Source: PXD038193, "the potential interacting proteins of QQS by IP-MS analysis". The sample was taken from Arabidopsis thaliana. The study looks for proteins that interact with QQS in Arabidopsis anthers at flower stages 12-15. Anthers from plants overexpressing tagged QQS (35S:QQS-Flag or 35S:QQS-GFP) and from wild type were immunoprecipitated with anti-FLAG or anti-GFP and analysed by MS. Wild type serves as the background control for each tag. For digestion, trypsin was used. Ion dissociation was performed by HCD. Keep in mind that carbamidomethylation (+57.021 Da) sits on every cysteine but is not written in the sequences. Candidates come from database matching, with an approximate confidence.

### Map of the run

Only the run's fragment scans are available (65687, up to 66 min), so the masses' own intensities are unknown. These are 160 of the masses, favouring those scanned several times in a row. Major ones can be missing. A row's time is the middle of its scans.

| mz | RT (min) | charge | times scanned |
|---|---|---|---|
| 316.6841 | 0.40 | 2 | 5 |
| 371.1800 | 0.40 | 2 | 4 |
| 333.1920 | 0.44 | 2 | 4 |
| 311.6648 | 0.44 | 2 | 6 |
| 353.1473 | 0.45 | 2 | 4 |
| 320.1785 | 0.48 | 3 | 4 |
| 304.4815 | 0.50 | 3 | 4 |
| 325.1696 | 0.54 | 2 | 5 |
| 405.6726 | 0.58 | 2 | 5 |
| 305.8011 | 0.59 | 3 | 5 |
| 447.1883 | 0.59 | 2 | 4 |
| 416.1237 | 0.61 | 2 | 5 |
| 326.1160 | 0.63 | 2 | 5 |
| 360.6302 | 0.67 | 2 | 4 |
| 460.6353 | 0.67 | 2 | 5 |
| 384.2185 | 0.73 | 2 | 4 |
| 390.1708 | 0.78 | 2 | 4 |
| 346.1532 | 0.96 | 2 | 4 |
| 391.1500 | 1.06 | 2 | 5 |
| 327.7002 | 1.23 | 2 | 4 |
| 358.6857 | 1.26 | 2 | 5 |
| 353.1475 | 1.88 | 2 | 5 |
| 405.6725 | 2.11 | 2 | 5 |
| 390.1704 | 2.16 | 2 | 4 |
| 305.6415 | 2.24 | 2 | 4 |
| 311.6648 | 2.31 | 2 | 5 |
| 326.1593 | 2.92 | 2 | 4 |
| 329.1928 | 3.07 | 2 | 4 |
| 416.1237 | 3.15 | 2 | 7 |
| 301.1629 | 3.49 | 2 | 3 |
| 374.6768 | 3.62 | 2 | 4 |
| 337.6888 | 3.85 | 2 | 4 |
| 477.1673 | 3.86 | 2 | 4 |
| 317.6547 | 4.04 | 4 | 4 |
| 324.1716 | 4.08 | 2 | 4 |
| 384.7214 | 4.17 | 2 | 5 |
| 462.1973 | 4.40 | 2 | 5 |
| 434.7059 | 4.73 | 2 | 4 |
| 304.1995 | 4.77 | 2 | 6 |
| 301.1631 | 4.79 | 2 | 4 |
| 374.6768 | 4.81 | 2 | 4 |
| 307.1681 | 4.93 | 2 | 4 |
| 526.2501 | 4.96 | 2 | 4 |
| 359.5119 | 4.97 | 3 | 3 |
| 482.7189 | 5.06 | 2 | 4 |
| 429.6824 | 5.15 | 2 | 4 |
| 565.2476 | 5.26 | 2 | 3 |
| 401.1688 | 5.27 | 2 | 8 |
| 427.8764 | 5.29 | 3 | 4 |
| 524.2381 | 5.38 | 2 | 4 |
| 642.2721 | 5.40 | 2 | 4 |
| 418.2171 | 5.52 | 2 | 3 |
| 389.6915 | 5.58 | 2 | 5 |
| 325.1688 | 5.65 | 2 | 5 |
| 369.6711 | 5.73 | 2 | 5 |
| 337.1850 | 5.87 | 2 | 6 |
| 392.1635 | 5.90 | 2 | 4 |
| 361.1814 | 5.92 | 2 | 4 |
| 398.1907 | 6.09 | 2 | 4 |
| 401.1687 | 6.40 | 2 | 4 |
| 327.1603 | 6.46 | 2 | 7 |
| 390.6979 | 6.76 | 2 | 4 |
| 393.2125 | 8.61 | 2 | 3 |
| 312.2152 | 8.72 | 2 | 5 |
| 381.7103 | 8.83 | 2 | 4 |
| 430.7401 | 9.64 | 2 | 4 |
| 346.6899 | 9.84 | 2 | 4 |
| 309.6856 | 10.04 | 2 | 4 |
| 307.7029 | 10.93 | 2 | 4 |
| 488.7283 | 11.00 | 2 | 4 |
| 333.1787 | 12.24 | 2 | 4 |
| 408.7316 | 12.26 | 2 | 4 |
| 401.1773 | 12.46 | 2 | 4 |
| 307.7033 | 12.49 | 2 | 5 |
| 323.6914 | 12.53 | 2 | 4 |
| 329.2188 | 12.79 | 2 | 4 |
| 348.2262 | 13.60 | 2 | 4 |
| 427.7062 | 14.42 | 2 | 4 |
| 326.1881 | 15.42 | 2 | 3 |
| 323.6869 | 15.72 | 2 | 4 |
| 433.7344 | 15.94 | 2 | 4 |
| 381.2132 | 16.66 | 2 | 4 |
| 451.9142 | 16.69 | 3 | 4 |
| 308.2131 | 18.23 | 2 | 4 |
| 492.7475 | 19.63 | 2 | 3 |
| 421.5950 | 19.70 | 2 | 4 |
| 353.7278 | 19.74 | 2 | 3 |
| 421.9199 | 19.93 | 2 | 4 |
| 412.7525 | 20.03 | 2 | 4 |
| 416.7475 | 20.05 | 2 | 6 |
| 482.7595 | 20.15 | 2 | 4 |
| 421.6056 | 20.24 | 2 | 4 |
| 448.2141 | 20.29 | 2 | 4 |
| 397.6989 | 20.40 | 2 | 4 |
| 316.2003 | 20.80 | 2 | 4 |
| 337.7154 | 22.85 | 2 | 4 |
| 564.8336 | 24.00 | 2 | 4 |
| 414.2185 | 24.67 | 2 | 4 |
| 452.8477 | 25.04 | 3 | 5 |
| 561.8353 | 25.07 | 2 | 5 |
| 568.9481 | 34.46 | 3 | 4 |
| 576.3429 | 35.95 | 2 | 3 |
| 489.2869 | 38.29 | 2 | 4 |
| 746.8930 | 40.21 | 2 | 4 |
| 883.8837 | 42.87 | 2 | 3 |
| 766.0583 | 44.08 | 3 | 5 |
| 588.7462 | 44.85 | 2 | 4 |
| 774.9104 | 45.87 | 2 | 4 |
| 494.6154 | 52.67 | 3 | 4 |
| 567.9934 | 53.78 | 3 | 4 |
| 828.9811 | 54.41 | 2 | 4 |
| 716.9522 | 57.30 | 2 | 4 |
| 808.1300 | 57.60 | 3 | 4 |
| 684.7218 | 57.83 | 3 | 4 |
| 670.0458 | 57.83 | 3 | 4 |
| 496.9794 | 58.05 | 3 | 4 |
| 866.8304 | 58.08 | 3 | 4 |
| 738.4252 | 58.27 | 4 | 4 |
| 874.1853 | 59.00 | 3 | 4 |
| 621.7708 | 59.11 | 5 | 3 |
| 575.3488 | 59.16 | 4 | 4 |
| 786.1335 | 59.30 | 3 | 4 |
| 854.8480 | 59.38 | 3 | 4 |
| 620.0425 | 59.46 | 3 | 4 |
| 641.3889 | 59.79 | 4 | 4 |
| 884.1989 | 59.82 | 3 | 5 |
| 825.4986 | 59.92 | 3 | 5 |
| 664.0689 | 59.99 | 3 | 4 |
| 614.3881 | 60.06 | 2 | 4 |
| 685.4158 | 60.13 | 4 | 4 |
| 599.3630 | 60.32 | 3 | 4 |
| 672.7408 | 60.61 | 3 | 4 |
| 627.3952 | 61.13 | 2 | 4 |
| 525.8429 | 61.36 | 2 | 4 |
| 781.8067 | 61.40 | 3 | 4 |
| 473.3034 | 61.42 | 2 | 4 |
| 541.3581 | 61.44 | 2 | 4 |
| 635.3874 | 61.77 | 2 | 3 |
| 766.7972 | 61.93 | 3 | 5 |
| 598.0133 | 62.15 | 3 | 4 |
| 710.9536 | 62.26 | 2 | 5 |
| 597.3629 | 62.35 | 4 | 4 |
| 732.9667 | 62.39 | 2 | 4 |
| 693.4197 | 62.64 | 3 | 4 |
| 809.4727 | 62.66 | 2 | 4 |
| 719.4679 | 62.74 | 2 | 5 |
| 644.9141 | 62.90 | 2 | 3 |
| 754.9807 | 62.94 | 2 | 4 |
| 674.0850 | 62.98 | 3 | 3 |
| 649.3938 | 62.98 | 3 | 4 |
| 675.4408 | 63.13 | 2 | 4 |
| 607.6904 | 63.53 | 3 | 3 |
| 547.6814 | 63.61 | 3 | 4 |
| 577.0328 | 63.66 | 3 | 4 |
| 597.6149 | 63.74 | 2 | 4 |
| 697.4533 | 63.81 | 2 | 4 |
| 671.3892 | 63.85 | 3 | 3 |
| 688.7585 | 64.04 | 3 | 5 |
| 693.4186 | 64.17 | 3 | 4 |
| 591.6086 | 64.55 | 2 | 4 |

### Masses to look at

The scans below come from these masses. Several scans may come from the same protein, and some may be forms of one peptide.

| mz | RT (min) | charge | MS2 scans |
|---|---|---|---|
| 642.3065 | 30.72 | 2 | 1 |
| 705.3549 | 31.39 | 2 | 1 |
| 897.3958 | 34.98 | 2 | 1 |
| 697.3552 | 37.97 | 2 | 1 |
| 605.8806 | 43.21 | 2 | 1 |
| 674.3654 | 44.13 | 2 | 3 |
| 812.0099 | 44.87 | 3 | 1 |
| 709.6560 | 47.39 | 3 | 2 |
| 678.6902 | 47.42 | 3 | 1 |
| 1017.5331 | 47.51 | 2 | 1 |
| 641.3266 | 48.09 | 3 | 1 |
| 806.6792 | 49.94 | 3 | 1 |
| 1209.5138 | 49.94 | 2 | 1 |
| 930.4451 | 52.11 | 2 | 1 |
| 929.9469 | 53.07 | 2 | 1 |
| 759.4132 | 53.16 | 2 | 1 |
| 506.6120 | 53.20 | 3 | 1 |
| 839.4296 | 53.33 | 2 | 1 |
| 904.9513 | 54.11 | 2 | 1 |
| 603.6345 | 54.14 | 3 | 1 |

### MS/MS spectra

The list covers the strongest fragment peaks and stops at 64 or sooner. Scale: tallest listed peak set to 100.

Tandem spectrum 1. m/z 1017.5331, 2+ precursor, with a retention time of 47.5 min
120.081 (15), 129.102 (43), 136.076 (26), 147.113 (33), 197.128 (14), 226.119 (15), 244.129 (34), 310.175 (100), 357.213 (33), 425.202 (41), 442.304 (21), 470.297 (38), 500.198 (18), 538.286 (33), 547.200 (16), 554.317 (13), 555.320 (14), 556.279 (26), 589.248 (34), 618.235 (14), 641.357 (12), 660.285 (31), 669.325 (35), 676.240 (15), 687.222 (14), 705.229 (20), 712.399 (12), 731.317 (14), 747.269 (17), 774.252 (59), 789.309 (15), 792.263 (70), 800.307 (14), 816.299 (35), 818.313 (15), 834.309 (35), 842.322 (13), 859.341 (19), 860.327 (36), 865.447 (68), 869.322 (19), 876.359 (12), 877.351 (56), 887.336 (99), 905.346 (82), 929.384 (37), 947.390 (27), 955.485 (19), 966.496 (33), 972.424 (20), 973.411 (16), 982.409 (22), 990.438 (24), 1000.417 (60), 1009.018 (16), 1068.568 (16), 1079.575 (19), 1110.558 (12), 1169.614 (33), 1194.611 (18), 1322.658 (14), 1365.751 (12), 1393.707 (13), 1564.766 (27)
First choice: KDLIGNAQDITPVMLDYK (prob. 99%)
Source protein: Phosphoserine aminotransferase 1, chloroplastic (PSAT1, Q96255)
Ion assignments:
mz,ion
147.11,y_1
310.18,y_2
425.20,y_3
538.29,y_4
669.33,y_5
865.45,y_7
966.50,y_8
1079.58,y_9
1194.61,y_10
1322.66,y_11
1393.71,y_12
1564.77,y_14
244.13,b_2
357.21,b_3
470.30,b_4
641.36,b_6
712.40,b_7
955.49,b_9
1068.57,b_10
1169.61,b_11
129.10,y_1-H2O
226.12,b_2-H2O
442.30,a_4
1009.02,precursor-NH3++
556.28,int. PVMLD
136.08,imm(Y)

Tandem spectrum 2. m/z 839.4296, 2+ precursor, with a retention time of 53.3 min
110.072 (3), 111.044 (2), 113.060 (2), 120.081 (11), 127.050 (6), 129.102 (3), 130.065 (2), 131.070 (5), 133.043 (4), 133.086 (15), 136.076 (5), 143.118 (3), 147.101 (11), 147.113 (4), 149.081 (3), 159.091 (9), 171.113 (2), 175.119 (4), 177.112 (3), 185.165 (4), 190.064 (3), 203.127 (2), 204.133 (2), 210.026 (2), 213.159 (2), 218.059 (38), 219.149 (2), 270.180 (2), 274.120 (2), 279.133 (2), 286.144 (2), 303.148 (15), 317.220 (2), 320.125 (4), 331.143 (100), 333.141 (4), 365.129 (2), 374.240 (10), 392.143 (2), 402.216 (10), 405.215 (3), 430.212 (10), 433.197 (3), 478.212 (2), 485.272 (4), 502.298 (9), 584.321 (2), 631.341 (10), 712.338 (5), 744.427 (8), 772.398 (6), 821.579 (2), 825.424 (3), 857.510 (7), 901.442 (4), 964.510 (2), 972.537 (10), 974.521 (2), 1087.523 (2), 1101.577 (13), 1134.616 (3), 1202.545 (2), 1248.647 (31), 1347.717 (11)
First choice: CGLVFEDLLEQGGLK (prob. 99%)
Source protein: Phosphoserine aminotransferase 1, chloroplastic (PSAT1, Q96255)
Ion assignments:
mz,ion
147.11,y_1
317.22,y_3
374.24,y_4
502.30,y_5
631.34,y_6
744.43,y_7
857.51,y_8
972.54,y_9
1101.58,y_10
1248.65,y_11
1347.72,y_12
218.06,b_2
331.14,b_3
430.21,b_4
129.10,y_1-H2O
485.27,y_5-NH3
133.04,a_1
190.06,a_2
303.15,a_3
402.22,a_4
143.12,int. GL-CO
171.11,int. GL
185.17,int. LV-CO
213.16,int. LV
270.18,int. GLV
392.14,int. FED
120.08,imm(F)

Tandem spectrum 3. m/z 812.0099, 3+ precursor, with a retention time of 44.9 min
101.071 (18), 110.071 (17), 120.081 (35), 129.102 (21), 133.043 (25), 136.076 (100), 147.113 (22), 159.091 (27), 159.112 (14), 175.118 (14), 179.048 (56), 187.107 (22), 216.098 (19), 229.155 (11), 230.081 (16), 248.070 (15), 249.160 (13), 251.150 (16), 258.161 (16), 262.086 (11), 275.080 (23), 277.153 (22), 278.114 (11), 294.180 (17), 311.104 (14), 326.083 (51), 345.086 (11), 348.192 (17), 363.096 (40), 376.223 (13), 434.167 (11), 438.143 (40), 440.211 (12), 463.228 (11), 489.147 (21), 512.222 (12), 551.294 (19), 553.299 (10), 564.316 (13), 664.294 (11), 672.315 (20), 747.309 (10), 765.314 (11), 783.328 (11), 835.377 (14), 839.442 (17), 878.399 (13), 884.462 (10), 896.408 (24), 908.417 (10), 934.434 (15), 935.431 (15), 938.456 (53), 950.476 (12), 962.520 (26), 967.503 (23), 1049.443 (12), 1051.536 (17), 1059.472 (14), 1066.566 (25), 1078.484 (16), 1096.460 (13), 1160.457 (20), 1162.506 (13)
First choice: IHDENSSLYNTPPCFGIYM(ox)C (prob. 90%)
Source protein: Phosphoserine aminotransferase 1, chloroplastic (PSAT1, Q96255) (or a close relative)
Ion assignments:
mz,ion
179.05,y_1
326.08,y_2
489.15,y_3
1160.46,y_9
251.15,b_2
783.33,b_7
896.41,b_8
1059.47,b_9
262.09,y_2-CH4SO
1096.46,y_9-CH4SO
765.31,b_7-H2O
878.40,b_8-H2O
672.32,int. PPCFGI
110.07,imm(H)
120.08,imm(F)
133.04,imm(C(cam))
136.08,imm(Y)

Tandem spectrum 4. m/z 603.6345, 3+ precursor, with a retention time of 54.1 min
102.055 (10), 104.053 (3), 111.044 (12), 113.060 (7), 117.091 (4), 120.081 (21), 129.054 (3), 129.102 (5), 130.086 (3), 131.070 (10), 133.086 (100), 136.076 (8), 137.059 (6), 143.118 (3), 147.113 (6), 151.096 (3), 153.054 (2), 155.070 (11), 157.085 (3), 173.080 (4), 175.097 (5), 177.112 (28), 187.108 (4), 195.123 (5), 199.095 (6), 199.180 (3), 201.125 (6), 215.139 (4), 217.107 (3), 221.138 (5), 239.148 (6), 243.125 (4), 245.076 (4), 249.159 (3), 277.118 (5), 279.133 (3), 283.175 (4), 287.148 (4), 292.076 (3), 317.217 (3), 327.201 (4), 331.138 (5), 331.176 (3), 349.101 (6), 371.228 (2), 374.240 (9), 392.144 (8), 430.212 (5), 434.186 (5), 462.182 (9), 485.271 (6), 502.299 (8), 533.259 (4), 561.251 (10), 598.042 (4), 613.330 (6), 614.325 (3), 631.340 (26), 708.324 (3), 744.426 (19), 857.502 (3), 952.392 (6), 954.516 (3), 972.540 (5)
Compared with scan 2, this peptide measures about 131.04 Da heavier. Recurring here: that scan's y_1, y_3, y_4, y_5, y_6, y_7, y_8 and y_9. Moved by the same mass: that scan's b_2 to 349.10 (b_3 here), b_3 to 462.18 (b_4 here), b_4 to 561.25 (b_5 here).
First choice: MCGLVFEDLLEQGGLK (prob. 99%)
Source protein: Phosphoserine aminotransferase 1, chloroplastic (PSAT1, Q96255)
Ion assignments:
mz,ion
147.11,y_1
317.22,y_3
374.24,y_4
502.30,y_5
631.34,y_6
744.43,y_7
857.50,y_8
972.54,y_9
292.08,b_2
349.10,b_3
462.18,b_4
561.25,b_5
708.32,b_6
952.39,b_8
129.10,y_1-H2O
130.09,y_1-NH3
485.27,y_5-NH3
613.33,y_6-H2O
954.52,y_9-H2O
434.19,a_4
533.26,a_5
392.14,int. FED
430.21,int. CGLV
102.06,imm(E)
104.05,imm(M)
120.08,imm(F)

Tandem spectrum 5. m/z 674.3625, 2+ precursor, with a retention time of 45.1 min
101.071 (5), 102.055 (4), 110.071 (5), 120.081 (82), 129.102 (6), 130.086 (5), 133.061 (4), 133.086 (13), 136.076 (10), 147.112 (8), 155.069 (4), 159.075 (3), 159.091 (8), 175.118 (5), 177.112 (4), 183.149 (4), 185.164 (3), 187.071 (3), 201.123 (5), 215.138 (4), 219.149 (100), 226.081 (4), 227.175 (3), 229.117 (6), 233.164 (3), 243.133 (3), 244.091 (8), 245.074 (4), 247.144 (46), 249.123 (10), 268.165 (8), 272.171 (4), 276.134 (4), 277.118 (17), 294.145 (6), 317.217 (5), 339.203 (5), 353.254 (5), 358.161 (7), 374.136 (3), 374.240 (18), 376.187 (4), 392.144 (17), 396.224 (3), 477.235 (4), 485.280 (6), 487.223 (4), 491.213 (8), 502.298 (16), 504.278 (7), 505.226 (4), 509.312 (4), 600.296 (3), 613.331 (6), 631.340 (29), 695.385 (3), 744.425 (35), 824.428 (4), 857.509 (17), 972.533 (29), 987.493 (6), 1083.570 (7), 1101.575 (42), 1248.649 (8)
Compared with scan 2, this peptide measures about 330.13 Da lighter. Shared peaks include that scan's y_4, y_5, y_6, y_7, y_8, y_9, y_10 and y_11.
First choice: VFEDLLEQGGLK (prob. 99%)
Source protein: Phosphoserine aminotransferase 1, chloroplastic (PSAT1, Q96255)
Ion assignments:
mz,ion
147.11,y_1
317.22,y_3
374.24,y_4
502.30,y_5
631.34,y_6
744.43,y_7
857.51,y_8
972.53,y_9
1101.58,y_10
1248.65,y_11
247.14,b_2
376.19,b_3
491.21,b_4
129.10,y_1-H2O
130.09,y_1-NH3
613.33,y_6-H2O
1083.57,y_10-H2O
219.15,a_2
201.12,int. DL-CO
215.14,int. LE-CO
227.18,int. LL
229.12,int. DL
243.13,int. LE
249.12,int. FE-CO
277.12,int. FE
358.16,int. EDL
374.14,int. FED-H2O
392.14,int. FED
505.23,int. FEDL
101.07,imm(Q)
102.06,imm(E)
120.08,imm(F)

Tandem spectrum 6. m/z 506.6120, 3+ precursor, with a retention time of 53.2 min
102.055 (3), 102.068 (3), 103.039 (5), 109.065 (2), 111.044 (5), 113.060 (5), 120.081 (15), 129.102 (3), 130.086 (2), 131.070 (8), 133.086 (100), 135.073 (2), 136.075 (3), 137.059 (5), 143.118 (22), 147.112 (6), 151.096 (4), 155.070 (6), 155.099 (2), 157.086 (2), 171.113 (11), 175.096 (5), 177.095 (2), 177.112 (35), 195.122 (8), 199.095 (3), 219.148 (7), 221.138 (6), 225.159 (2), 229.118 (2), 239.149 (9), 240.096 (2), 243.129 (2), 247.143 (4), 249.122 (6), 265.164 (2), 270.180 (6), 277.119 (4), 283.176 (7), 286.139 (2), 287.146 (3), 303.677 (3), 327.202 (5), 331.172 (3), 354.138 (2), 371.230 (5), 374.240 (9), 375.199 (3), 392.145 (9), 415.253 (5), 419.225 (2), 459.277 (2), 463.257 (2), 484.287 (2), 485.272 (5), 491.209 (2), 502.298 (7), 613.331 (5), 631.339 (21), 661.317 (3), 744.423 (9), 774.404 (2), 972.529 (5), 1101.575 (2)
Compared with scan 2, the neutral mass is about 160.03 Da lighter. The peaks in common include scan 2's y_1, y_4, y_5, y_6, y_7, y_9 and y_10. Moved by the same mass: scan 2's b_3 to 171.11 (b_2 here), b_4 to 270.18 (b_3 here).
First choice: GLVFEDLLEQGGLK (prob. 99%)
Source protein: Phosphoserine aminotransferase 1, chloroplastic (PSAT1, Q96255)
Ion assignments:
mz,ion
147.11,y_1
374.24,y_4
502.30,y_5
631.34,y_6
744.42,y_7
972.53,y_9
1101.58,y_10
171.11,b_2
270.18,b_3
661.32,b_6
774.40,b_7
129.10,y_1-H2O
130.09,y_1-NH3
485.27,y_5-NH3
613.33,y_6-H2O
143.12,a_2
392.15,int. FED
491.21,int. VFED
102.06,imm(E)
120.08,imm(F)

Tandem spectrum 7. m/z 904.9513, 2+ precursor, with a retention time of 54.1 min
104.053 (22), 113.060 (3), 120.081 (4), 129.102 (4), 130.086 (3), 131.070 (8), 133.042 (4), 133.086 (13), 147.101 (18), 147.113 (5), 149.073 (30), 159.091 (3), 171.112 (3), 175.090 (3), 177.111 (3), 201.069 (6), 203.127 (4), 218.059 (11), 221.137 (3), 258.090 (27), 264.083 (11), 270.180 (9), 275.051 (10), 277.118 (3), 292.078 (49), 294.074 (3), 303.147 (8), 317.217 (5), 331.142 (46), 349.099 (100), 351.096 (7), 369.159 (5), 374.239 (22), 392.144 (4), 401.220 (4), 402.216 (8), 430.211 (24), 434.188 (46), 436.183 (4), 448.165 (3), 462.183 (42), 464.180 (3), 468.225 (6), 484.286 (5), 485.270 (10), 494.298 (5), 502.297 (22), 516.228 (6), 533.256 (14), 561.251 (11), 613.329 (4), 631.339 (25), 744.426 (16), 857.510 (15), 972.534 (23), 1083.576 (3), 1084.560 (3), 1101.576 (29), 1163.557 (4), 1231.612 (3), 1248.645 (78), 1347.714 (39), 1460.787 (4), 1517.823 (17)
The same neutral mass as scan 4, in a different charge state and at about the same time. Shared peaks include scan 4's y_1, y_3, y_4, y_5, y_6, y_7, y_8 and y_9.
First choice: MCGLVFEDLLEQGGLK (prob. 99%)
Source protein: Phosphoserine aminotransferase 1, chloroplastic (PSAT1, Q96255)
Ion assignments:
mz,ion
147.11,y_1
317.22,y_3
374.24,y_4
502.30,y_5
631.34,y_6
744.43,y_7
857.51,y_8
972.53,y_9
1101.58,y_10
1248.65,y_11
1347.71,y_12
1460.79,y_13
1517.82,y_14
292.08,b_2
349.10,b_3
462.18,b_4
561.25,b_5
129.10,y_1-H2O
130.09,y_1-NH3
485.27,y_5-NH3
613.33,y_6-H2O
1083.58,y_10-H2O
1084.56,y_10-NH3
1231.61,y_11-NH3
264.08,a_2
434.19,a_4
533.26,a_5
171.11,int. GL
218.06,int. CG
270.18,int. GLV
277.12,int. FE
331.14,int. CGL
392.14,int. FED
430.21,int. CGLV
104.05,imm(M)
120.08,imm(F)
133.04,imm(C(cam))

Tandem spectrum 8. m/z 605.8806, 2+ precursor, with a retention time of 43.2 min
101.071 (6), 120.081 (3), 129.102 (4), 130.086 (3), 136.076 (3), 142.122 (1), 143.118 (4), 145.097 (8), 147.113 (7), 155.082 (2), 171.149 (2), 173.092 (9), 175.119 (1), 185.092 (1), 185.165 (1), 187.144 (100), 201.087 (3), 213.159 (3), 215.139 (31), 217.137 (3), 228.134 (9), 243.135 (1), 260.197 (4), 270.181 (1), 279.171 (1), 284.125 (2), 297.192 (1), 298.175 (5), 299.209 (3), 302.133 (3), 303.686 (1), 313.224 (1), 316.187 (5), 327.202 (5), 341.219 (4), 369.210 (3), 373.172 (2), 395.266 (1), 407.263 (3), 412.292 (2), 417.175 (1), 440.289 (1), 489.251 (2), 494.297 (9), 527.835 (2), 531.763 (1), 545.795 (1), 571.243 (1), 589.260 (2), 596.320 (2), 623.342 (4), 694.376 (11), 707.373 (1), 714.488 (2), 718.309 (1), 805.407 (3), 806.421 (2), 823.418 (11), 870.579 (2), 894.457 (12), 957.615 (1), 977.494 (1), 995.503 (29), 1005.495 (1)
First choice: VGPSGVTIVIIR (prob. 75%)
Source protein: Phosphoserine aminotransferase 1, chloroplastic (PSAT1, Q96255) (or a close relative), if the peptide is right
Ion assignments:
mz,ion
175.12,y_1
714.49,y_6
870.58,y_8
957.62,y_9
527.84,y_10++
129.10,a_2

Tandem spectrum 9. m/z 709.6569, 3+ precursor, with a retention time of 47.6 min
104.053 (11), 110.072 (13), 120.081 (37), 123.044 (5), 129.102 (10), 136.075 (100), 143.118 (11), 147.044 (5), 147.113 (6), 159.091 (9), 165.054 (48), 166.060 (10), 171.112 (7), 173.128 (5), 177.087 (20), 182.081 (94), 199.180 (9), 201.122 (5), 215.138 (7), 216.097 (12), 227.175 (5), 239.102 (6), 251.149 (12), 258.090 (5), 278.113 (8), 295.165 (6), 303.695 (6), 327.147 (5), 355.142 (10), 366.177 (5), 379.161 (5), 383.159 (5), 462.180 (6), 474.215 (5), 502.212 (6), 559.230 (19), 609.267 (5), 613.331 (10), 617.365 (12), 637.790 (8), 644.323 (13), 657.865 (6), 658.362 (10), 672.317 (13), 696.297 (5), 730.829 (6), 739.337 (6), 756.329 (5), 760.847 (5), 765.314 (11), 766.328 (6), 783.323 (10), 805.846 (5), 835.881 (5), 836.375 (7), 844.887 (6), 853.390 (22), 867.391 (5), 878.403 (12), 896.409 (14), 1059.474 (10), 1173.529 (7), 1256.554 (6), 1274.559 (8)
Against scan 3, the neutral mass is about 307.06 Da lighter. Shared peaks include that scan's b_2, b_7, b_8 and b_9. Moved by the same mass: scan 3's y_9 to 853.39 (y_7 here).
First choice: IHDENSSLYNTPPCFGIY (prob. 99%)
Source protein: Phosphoserine aminotransferase 1, chloroplastic (PSAT1, Q96255) (or a close relative)
Ion assignments:
mz,ion
182.08,y_1
295.17,y_2
756.33,y_6
853.39,y_7
251.15,b_2
366.18,b_3
609.27,b_5
696.30,b_6
783.32,b_7
896.41,b_8
1059.47,b_9
1173.53,b_10
1274.56,b_11
637.79,b_11++
765.31,b_7-H2O
383.16,b_7-H2O++
878.40,b_8-H2O
1256.55,b_11-H2O
805.85,b_14-H2O++
143.12,int. GI-CO
171.11,int. GI
173.13,int. SL-CO
201.12,int. SL
216.10,int. NT
258.09,int. PC
278.11,int. YN
355.14,int. PPC
379.16,int. YNT
462.18,int. PCFG
502.21,int. PPCF
559.23,int. PPCFG
672.32,int. PPCFGI
110.07,imm(H)
120.08,imm(F)
136.08,imm(Y)

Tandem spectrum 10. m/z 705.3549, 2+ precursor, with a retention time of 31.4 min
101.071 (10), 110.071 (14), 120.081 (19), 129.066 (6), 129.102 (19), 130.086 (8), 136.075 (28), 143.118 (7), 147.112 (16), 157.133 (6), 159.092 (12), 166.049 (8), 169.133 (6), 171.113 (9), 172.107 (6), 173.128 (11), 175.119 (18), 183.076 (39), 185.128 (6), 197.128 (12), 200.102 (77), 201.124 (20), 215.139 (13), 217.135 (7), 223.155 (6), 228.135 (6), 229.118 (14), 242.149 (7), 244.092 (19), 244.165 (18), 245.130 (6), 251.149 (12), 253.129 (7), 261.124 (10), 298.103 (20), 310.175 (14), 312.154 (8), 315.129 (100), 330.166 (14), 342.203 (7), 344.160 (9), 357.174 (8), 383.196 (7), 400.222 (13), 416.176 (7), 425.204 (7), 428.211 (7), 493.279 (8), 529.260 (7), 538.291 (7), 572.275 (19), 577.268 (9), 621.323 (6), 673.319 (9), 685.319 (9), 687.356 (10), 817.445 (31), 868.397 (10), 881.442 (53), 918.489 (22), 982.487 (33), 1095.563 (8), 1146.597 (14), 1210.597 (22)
Relative to scan 1, this peptide measures about 624.36 Da lighter. Shared peaks include that scan's y_1, y_2, y_3 and y_4.
First choice: AQDITPVM(ox)LDYK (prob. 99%)
Source protein: Phosphoserine aminotransferase 1, chloroplastic (PSAT1, Q96255)
Ion assignments:
mz,ion
147.11,y_1
310.18,y_2
425.20,y_3
538.29,y_4
685.32,y_5
881.44,y_7
982.49,y_8
1095.56,y_9
1210.60,y_10
200.10,b_2
315.13,b_3
428.21,b_4
529.26,b_5
129.10,y_1-H2O
130.09,y_1-NH3
621.32,y_5-CH4SO
817.45,y_7-CH4SO
918.49,y_8-CH4SO
1146.60,y_10-CH4SO
183.08,b_2-NH3
298.10,b_3-NH3
172.11,a_2
169.13,int. PV-CO
197.13,int. PV
201.12,int. DI-CO
215.14,int. IT
229.12,int. DI
244.09,int. QD
261.12,int. M(ox)L
312.15,int. DIT-H2O
330.17,int. DIT
344.16,int. PVM(ox)
357.17,int. QDI
572.28,int. PVM(ox)LD
101.07,imm(Q)
136.08,imm(Y)

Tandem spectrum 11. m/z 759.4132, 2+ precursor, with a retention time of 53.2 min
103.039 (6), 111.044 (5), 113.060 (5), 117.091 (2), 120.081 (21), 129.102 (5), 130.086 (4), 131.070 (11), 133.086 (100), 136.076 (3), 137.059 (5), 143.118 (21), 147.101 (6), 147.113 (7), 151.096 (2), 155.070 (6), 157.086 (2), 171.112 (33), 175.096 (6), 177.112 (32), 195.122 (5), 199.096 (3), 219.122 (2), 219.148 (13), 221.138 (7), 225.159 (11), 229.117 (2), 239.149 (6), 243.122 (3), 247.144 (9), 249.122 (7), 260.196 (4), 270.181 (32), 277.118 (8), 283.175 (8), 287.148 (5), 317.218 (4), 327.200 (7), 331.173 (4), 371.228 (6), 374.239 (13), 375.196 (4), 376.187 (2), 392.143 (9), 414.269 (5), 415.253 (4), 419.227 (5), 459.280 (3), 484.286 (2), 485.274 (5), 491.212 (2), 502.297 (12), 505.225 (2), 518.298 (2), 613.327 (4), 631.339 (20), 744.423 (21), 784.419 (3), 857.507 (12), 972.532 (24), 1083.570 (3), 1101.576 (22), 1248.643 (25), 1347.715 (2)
The same neutral mass as scan 6, at another charge and at about the same time. Shared peaks include scan 6's b_3, y_1, y_4, y_5, y_6, y_7, y_9 and y_10.
First choice: GLVFEDLLEQGGLK (prob. 99%)
Source protein: Phosphoserine aminotransferase 1, chloroplastic (PSAT1, Q96255)
Ion assignments:
mz,ion
147.11,y_1
260.20,y_2
317.22,y_3
374.24,y_4
502.30,y_5
631.34,y_6
744.42,y_7
857.51,y_8
972.53,y_9
1101.58,y_10
1248.64,y_11
1347.72,y_12
171.11,b_2
270.18,b_3
129.10,y_1-H2O
130.09,y_1-NH3
485.27,y_5-NH3
613.33,y_6-H2O
1083.57,y_10-H2O
143.12,a_2
219.15,int. VF-CO
229.12,int. DL
247.14,int. VF
249.12,int. FE-CO
277.12,int. FE
376.19,int. VFE
392.14,int. FED
491.21,int. VFED
505.23,int. FEDL
120.08,imm(F)

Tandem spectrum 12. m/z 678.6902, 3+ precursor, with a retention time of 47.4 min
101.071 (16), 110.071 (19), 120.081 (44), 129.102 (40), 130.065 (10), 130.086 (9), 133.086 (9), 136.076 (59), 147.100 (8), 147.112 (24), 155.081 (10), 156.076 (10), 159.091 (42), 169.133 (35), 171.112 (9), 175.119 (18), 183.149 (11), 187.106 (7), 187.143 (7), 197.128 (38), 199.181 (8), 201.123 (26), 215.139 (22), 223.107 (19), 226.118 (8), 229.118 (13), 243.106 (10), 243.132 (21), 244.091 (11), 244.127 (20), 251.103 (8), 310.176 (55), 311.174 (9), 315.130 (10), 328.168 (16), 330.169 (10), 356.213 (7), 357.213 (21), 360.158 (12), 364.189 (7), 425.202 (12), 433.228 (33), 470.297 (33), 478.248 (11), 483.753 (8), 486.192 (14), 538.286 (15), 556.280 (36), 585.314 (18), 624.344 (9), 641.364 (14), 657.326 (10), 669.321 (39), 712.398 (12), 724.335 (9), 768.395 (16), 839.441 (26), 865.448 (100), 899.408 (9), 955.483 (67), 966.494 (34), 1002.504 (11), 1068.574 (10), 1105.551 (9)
Same neutral mass as scan 1, at another charge and at about the same time. The peaks in common include that scan's b_10, y_1, y_2, y_3, y_4, y_5, y_7 and y_8.
First choice: KDLIGNAQDITPVMLDYK (prob. 99%)
Source protein: Phosphoserine aminotransferase 1, chloroplastic (PSAT1, Q96255)
Ion assignments:
mz,ion
147.11,y_1
310.18,y_2
425.20,y_3
538.29,y_4
669.32,y_5
768.40,y_6
865.45,y_7
433.23,y_7++
966.49,y_8
483.75,y_8++
244.13,b_2
357.21,b_3
470.30,b_4
641.36,b_6
712.40,b_7
955.48,b_9
478.25,b_9++
1068.57,b_10
585.31,b_11++
129.10,y_1-H2O
130.09,y_1-NH3
226.12,b_2-H2O
169.13,int. PV-CO
171.11,int. IG
187.14,int. IT-CO
197.13,int. PV
201.12,int. DL-CO
215.14,int. IT
229.12,int. DL
243.11,int. GNA
244.09,int. QD
315.13,int. AQD
328.17,int. PVM
360.16,int. MLD
556.28,int. PVMLD
101.07,imm(Q)
136.08,imm(Y)

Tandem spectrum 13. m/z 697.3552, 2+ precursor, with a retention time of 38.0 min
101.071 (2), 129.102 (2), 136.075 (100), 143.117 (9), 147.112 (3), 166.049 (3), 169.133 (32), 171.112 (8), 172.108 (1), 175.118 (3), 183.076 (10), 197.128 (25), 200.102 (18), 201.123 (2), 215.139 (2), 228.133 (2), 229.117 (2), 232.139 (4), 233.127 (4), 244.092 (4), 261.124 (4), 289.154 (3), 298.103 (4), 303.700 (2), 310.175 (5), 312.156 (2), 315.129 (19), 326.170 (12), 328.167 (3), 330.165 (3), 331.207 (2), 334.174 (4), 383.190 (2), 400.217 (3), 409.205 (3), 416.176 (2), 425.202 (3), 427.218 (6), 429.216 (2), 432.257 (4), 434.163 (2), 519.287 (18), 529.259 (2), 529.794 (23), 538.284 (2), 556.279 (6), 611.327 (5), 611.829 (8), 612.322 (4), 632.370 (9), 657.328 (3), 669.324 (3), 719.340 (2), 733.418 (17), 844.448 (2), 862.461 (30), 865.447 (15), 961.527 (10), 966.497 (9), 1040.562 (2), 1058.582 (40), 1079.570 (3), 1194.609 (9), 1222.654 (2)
Against scan 10, this peptide measures about 16.00 Da lighter. The peaks in common include scan 10's b_2, b_3, b_5, y_1, y_2, y_3 and y_4. Moved by the same mass: scan 10's y_5 to 669.32, y_7 to 865.45, y_8 to 966.50, y_9 to 1079.57, y_10 to 1194.61.
First choice: AQDITPVMLDYK (prob. 99%)
Source protein: Phosphoserine aminotransferase 1, chloroplastic (PSAT1, Q96255)
Ion assignments:
mz,ion
147.11,y_1
310.18,y_2
425.20,y_3
538.28,y_4
669.32,y_5
865.45,y_7
966.50,y_8
1079.57,y_9
1194.61,y_10
200.10,b_2
315.13,b_3
529.26,b_5
129.10,y_1-H2O
183.08,b_2-NH3
298.10,b_3-NH3
172.11,a_2
312.16,int. DIT-H2O
328.17,int. PVM
330.17,int. DIT
427.22,int. DITP
429.22,int. TPVM
556.28,int. PVMLD
719.34,int. PVMLDY
101.07,imm(Q)
136.08,imm(Y)

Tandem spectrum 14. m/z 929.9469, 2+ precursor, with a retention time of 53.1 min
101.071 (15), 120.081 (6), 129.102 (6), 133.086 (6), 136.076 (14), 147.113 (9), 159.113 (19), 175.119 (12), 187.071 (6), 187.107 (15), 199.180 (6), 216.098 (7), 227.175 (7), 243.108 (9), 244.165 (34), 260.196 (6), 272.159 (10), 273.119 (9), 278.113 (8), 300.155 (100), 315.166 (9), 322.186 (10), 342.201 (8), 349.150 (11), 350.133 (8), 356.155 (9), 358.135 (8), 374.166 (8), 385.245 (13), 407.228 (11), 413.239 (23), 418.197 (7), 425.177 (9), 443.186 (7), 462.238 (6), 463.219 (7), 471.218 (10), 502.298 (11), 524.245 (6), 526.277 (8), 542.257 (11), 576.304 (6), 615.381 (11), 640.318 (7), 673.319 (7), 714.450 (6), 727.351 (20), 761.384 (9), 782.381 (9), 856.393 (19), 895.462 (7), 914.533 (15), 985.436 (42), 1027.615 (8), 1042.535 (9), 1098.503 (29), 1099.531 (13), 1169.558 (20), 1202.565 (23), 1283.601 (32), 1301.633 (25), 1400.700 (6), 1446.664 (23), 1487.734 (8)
First choice: ADLLYNAIEESNGFFR (prob. 90%)
Source protein: Phosphoserine aminotransferase 1, chloroplastic (PSAT1, Q96255)
Ion assignments:
mz,ion
175.12,y_1
322.19,y_2
526.28,y_4
640.32,y_5
727.35,y_6
856.39,y_7
985.44,y_8
1169.56,y_10
1283.60,y_11
1446.66,y_12
187.07,b_2
300.16,b_3
413.24,b_4
576.30,b_5
761.38,b_7
673.32,b_6-NH3
1202.57,b_11-NH3
272.16,a_3
385.25,a_4
199.18,int. LL-CO
227.18,int. LL
278.11,int. YN
342.20,int. DLL
349.15,int. YNA
462.24,int. LYNA
120.08,imm(F)
136.08,imm(Y)

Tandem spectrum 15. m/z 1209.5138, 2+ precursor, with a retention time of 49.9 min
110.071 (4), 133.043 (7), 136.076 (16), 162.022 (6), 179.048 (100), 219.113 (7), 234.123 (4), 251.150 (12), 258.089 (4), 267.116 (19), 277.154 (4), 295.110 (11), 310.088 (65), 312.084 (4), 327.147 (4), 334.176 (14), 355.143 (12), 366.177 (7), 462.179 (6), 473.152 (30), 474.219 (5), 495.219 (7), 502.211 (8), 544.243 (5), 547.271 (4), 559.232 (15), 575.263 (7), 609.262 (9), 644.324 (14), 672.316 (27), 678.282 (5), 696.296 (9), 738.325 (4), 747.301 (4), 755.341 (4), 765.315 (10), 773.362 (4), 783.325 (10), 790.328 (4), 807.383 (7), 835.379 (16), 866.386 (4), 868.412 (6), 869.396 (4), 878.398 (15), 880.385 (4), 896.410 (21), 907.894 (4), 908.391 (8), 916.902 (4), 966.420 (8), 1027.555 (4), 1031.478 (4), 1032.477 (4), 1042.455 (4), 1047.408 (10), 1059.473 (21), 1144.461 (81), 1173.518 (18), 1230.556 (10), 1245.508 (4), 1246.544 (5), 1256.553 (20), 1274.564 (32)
Against scan 3, this peptide measures about 15.99 Da lighter. Shared peaks include scan 3's b_2, b_7, b_8, b_9 and y_1. Moved by the same mass: that scan's y_2 to 310.09, y_3 to 473.15, y_9 to 1144.46.
First choice: IHDENSSLYNTPPCFGIYMC (prob. 99%)
Source protein: Phosphoserine aminotransferase 1, chloroplastic (PSAT1, Q96255) (or a close relative)
Ion assignments:
mz,ion
179.05,y_1
310.09,y_2
473.15,y_3
790.33,y_6
1047.41,y_8
1144.46,y_9
1245.51,y_10
251.15,b_2
366.18,b_3
495.22,b_4
609.26,b_5
696.30,b_6
783.33,b_7
896.41,b_8
1059.47,b_9
1173.52,b_10
1274.56,b_11
916.90,b_16++
678.28,b_6-H2O
765.32,b_7-H2O
878.40,b_8-H2O
1042.46,b_9-NH3
1256.55,b_11-H2O
907.89,b_16-H2O++
908.39,b_16-NH3++
868.41,a_8
1031.48,a_9
258.09,int. PC
267.12,int. YM-CO
277.15,int. LY
295.11,int. YM
334.18,int. GIY
355.14,int. PPC
462.18,int. PCFG
502.21,int. PPCF
559.23,int. PPCFG
575.26,int. PCFGI
672.32,int. PPCFGI
738.33,int. PCFGIY
110.07,imm(H)
133.04,imm(C(cam))
136.08,imm(Y)
1032.48,a_9 13C

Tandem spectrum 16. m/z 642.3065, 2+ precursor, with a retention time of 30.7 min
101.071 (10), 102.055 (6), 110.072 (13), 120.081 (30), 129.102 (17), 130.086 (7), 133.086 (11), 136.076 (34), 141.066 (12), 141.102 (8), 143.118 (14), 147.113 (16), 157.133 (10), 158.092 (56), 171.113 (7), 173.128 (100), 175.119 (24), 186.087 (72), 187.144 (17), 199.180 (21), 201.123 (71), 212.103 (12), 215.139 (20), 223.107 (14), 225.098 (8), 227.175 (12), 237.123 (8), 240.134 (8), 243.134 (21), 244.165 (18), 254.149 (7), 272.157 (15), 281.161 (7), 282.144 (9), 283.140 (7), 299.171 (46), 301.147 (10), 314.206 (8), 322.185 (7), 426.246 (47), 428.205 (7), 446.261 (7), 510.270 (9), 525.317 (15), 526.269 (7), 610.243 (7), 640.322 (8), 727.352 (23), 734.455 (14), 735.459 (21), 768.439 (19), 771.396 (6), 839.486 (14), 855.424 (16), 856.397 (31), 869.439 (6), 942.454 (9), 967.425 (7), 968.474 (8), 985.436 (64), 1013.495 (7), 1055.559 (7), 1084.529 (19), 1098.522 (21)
Compared with scan 14, the neutral mass is about 575.28 Da lighter. The peaks in common include scan 14's y_1, y_2, y_5, y_6, y_7 and y_8.
First choice: NAIEESNGFFR (prob. 99%)
Source protein: Phosphoserine aminotransferase 1, chloroplastic (PSAT1, Q96255)
Ion assignments:
mz,ion
175.12,y_1
322.19,y_2
640.32,y_5
727.35,y_6
856.40,y_7
985.44,y_8
1098.52,y_9
186.09,b_2
299.17,b_3
967.43,y_8-H2O
281.16,b_3-H2O
282.14,b_3-NH3
158.09,a_2
102.06,imm(E)
120.08,imm(F)

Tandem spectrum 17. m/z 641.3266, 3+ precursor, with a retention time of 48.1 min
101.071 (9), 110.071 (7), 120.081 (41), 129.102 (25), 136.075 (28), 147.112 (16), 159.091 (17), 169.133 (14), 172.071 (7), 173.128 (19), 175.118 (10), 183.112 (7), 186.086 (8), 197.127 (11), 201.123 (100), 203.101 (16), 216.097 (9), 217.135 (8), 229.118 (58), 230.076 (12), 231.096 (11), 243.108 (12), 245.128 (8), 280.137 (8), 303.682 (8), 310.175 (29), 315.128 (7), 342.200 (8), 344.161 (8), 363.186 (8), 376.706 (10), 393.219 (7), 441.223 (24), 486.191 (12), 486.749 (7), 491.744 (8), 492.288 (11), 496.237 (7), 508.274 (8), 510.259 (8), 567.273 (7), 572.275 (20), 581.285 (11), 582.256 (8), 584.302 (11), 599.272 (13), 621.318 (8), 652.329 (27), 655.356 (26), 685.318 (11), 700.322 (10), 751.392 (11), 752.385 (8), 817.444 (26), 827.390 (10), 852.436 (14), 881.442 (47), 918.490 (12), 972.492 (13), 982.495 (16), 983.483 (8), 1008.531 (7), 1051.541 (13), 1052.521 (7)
Compared with scan 10, the neutral mass is about 512.26 Da heavier. The peaks in common include scan 10's y_1, y_2, y_5, y_7 and y_8. Shifted by that mass: scan 10's b_3 to 827.39 (b_8 here).
First choice: DLIGNAQDITPVM(ox)LDYK (prob. 99%)
Source protein: Phosphoserine aminotransferase 1, chloroplastic (PSAT1, Q96255)
Ion assignments:
mz,ion
147.11,y_1
310.18,y_2
685.32,y_5
881.44,y_7
441.22,y_7++
982.50,y_8
491.74,y_8++
229.12,b_2
342.20,b_3
584.30,b_6
827.39,b_8
129.10,y_1-H2O
621.32,y_5-CH4SO
817.44,y_7-CH4SO
918.49,y_8-CH4SO
496.24,b_5-NH3
567.27,b_6-NH3
201.12,a_2
243.11,int. GNA
315.13,int. AQD
344.16,int. PVM(ox)
572.28,int. PVM(ox)LD
101.07,imm(Q)
136.08,imm(Y)
Further peaks fit a co-eluting peptide: AAHIVYPYGVTVAAFTDK, 3+, precursor 641.67. Ions: b_3 280.14, y_3 363.19, b_5 492.29, y_6 652.33, b_6 655.36, y_7 751.39, b_9 972.49, y_10 1008.53

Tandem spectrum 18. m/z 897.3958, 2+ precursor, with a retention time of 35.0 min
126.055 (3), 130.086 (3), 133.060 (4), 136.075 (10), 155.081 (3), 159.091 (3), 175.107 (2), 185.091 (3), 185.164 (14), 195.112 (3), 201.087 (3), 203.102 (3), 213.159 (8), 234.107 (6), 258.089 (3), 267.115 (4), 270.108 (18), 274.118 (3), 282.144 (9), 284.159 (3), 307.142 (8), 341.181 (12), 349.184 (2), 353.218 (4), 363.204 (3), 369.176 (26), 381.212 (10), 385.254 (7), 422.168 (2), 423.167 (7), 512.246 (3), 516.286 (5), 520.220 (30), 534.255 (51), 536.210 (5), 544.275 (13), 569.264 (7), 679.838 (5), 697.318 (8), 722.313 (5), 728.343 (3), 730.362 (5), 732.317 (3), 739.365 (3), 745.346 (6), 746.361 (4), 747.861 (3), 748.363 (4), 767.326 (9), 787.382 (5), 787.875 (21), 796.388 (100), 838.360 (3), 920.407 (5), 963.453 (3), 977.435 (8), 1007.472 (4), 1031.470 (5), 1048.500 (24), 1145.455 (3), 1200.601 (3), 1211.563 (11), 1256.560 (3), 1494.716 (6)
First choice: IHDENSSLYNTPPCF (prob. 60%)
Source protein: Phosphoserine aminotransferase 1, chloroplastic (PSAT1, Q96255) (or a close relative), if the peptide is right
Ion assignments:
mz,ion
423.17,y_3
520.22,y_4
1256.56,b_11-H2O
136.08,imm(Y)

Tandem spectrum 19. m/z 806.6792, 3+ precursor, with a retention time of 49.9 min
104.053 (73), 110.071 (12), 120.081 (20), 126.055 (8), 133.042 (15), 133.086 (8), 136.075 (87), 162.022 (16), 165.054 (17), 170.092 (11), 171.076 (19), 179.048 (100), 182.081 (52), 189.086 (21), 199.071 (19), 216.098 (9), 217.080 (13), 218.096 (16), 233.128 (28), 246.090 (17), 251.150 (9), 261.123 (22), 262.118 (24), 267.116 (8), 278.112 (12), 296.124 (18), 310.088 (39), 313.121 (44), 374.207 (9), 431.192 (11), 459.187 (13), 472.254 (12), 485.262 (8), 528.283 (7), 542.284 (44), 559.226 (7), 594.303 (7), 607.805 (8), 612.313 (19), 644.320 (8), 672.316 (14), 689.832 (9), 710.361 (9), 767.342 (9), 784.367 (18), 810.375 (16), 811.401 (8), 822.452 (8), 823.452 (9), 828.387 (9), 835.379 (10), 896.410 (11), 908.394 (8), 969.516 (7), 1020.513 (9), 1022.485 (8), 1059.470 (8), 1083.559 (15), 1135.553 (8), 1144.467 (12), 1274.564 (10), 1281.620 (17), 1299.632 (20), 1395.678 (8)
Same neutral mass as scan 15, at another charge and at about the same time. Recurring here: that scan's b_2, b_8, b_9, b_11, y_1, y_2 and y_9.
First choice: IHDENSSLYNTPPCFGIYMC (prob. 90%)
Source protein: Phosphoserine aminotransferase 1, chloroplastic (PSAT1, Q96255) (or a close relative)
Ion assignments:
mz,ion
179.05,y_1
310.09,y_2
1144.47,y_9
251.15,b_2
896.41,b_8
1059.47,b_9
1274.56,b_11
672.32,int. PPCFGI
104.05,imm(M)
110.07,imm(H)
120.08,imm(F)
133.04,imm(C(cam))
136.08,imm(Y)

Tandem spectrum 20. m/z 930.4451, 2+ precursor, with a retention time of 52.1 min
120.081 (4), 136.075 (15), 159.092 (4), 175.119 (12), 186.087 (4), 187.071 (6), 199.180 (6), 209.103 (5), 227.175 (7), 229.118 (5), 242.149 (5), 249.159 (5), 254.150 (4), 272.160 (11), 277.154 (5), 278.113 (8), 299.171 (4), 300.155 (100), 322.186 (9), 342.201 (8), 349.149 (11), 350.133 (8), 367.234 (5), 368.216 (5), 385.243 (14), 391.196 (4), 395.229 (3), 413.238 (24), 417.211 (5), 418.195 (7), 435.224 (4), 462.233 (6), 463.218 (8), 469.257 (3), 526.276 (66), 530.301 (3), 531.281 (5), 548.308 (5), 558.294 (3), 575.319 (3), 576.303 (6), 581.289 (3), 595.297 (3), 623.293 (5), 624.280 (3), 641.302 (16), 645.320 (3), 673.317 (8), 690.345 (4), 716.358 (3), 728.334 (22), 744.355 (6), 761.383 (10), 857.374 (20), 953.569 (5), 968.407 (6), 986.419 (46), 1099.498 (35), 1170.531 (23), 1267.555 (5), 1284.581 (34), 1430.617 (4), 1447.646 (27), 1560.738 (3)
Against scan 14, the neutral mass is about 1.00 Da heavier. The peaks in common include scan 14's b_2, b_3, b_4, b_5, b_7, y_1, y_2 and y_4. Shifted by that mass: that scan's y_5 to 641.30, y_6 to 728.33, y_7 to 857.37, y_8 to 986.42, y_10 to 1170.53.
First choice: ADLLYNAIEESN(deam)GFFR (prob. 99%)
Source protein: Phosphoserine aminotransferase 1, chloroplastic (PSAT1, Q96255)
Ion assignments:
mz,ion
175.12,y_1
322.19,y_2
469.26,y_3
526.28,y_4
641.30,y_5
728.33,y_6
857.37,y_7
986.42,y_8
1099.50,y_9
1170.53,y_10
1284.58,y_11
1447.65,y_12
1560.74,y_13
187.07,b_2
300.16,b_3
413.24,b_4
576.30,b_5
690.35,b_6
761.38,b_7
624.28,y_5-NH3
968.41,y_8-H2O
1267.56,y_11-NH3
1430.62,y_12-NH3
395.23,b_4-H2O
558.29,b_5-H2O
673.32,b_6-NH3
744.36,b_7-NH3
272.16,a_3
385.24,a_4
548.31,a_5
186.09,int. NA
199.18,int. LL-CO
227.18,int. LL
229.12,int. DL
249.16,int. LY-CO
277.15,int. LY
278.11,int. YN
299.17,int. NAI
342.20,int. DLL
349.15,int. YNA
391.20,int. LYN
462.23,int. LYNA
120.08,imm(F)
136.08,imm(Y)

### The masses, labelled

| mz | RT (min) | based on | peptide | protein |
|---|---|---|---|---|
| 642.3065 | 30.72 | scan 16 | NAIEESNGFFR | PSAT1 |
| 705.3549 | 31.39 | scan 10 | AQDITPVM(ox)LDYK | PSAT1 |
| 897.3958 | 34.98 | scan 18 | IHDENSSLYNTPPCF (uncertain) | PSAT1 (or a close relative), if the peptide is right |
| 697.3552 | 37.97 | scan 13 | AQDITPVMLDYK | PSAT1 |
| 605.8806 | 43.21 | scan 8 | VGPSGVTIVIIR (uncertain) | PSAT1 (or a close relative), if the peptide is right |
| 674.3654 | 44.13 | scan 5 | VFEDLLEQGGLK | PSAT1 |
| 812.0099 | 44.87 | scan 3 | IHDENSSLYNTPPCFGIYM(ox)C | PSAT1 (or a close relative) |
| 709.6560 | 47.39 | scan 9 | IHDENSSLYNTPPCFGIY | PSAT1 (or a close relative) |
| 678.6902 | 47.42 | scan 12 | KDLIGNAQDITPVMLDYK | PSAT1 |
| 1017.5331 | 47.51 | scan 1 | KDLIGNAQDITPVMLDYK | PSAT1 |
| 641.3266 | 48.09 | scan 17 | DLIGNAQDITPVM(ox)LDYK | PSAT1 |
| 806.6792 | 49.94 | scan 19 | IHDENSSLYNTPPCFGIYMC | PSAT1 (or a close relative) |
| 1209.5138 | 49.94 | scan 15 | IHDENSSLYNTPPCFGIYMC | PSAT1 (or a close relative) |
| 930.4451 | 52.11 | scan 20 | ADLLYNAIEESN(deam)GFFR | PSAT1 |
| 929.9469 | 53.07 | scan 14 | ADLLYNAIEESNGFFR | PSAT1 |
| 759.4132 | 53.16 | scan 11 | GLVFEDLLEQGGLK | PSAT1 |
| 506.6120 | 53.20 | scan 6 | GLVFEDLLEQGGLK | PSAT1 |
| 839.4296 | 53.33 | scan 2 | CGLVFEDLLEQGGLK | PSAT1 |
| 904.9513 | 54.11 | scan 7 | MCGLVFEDLLEQGGLK | PSAT1 |
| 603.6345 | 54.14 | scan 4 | MCGLVFEDLLEQGGLK | PSAT1 |

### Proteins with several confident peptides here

- Scans 1, 2, 3, 4, 5, 6, 7, 9, 10, 11, 12, 13, 14, 15, 16, 17, 19 and 20: 11 peptides of Phosphoserine aminotransferase 1, chloroplastic (PSAT1, Q96255). These scans cover residues 279-330 and 340-355 of its 430 residues. 2 of the peptides could also come from a close relative. Scans 8 and 18 may belong here too.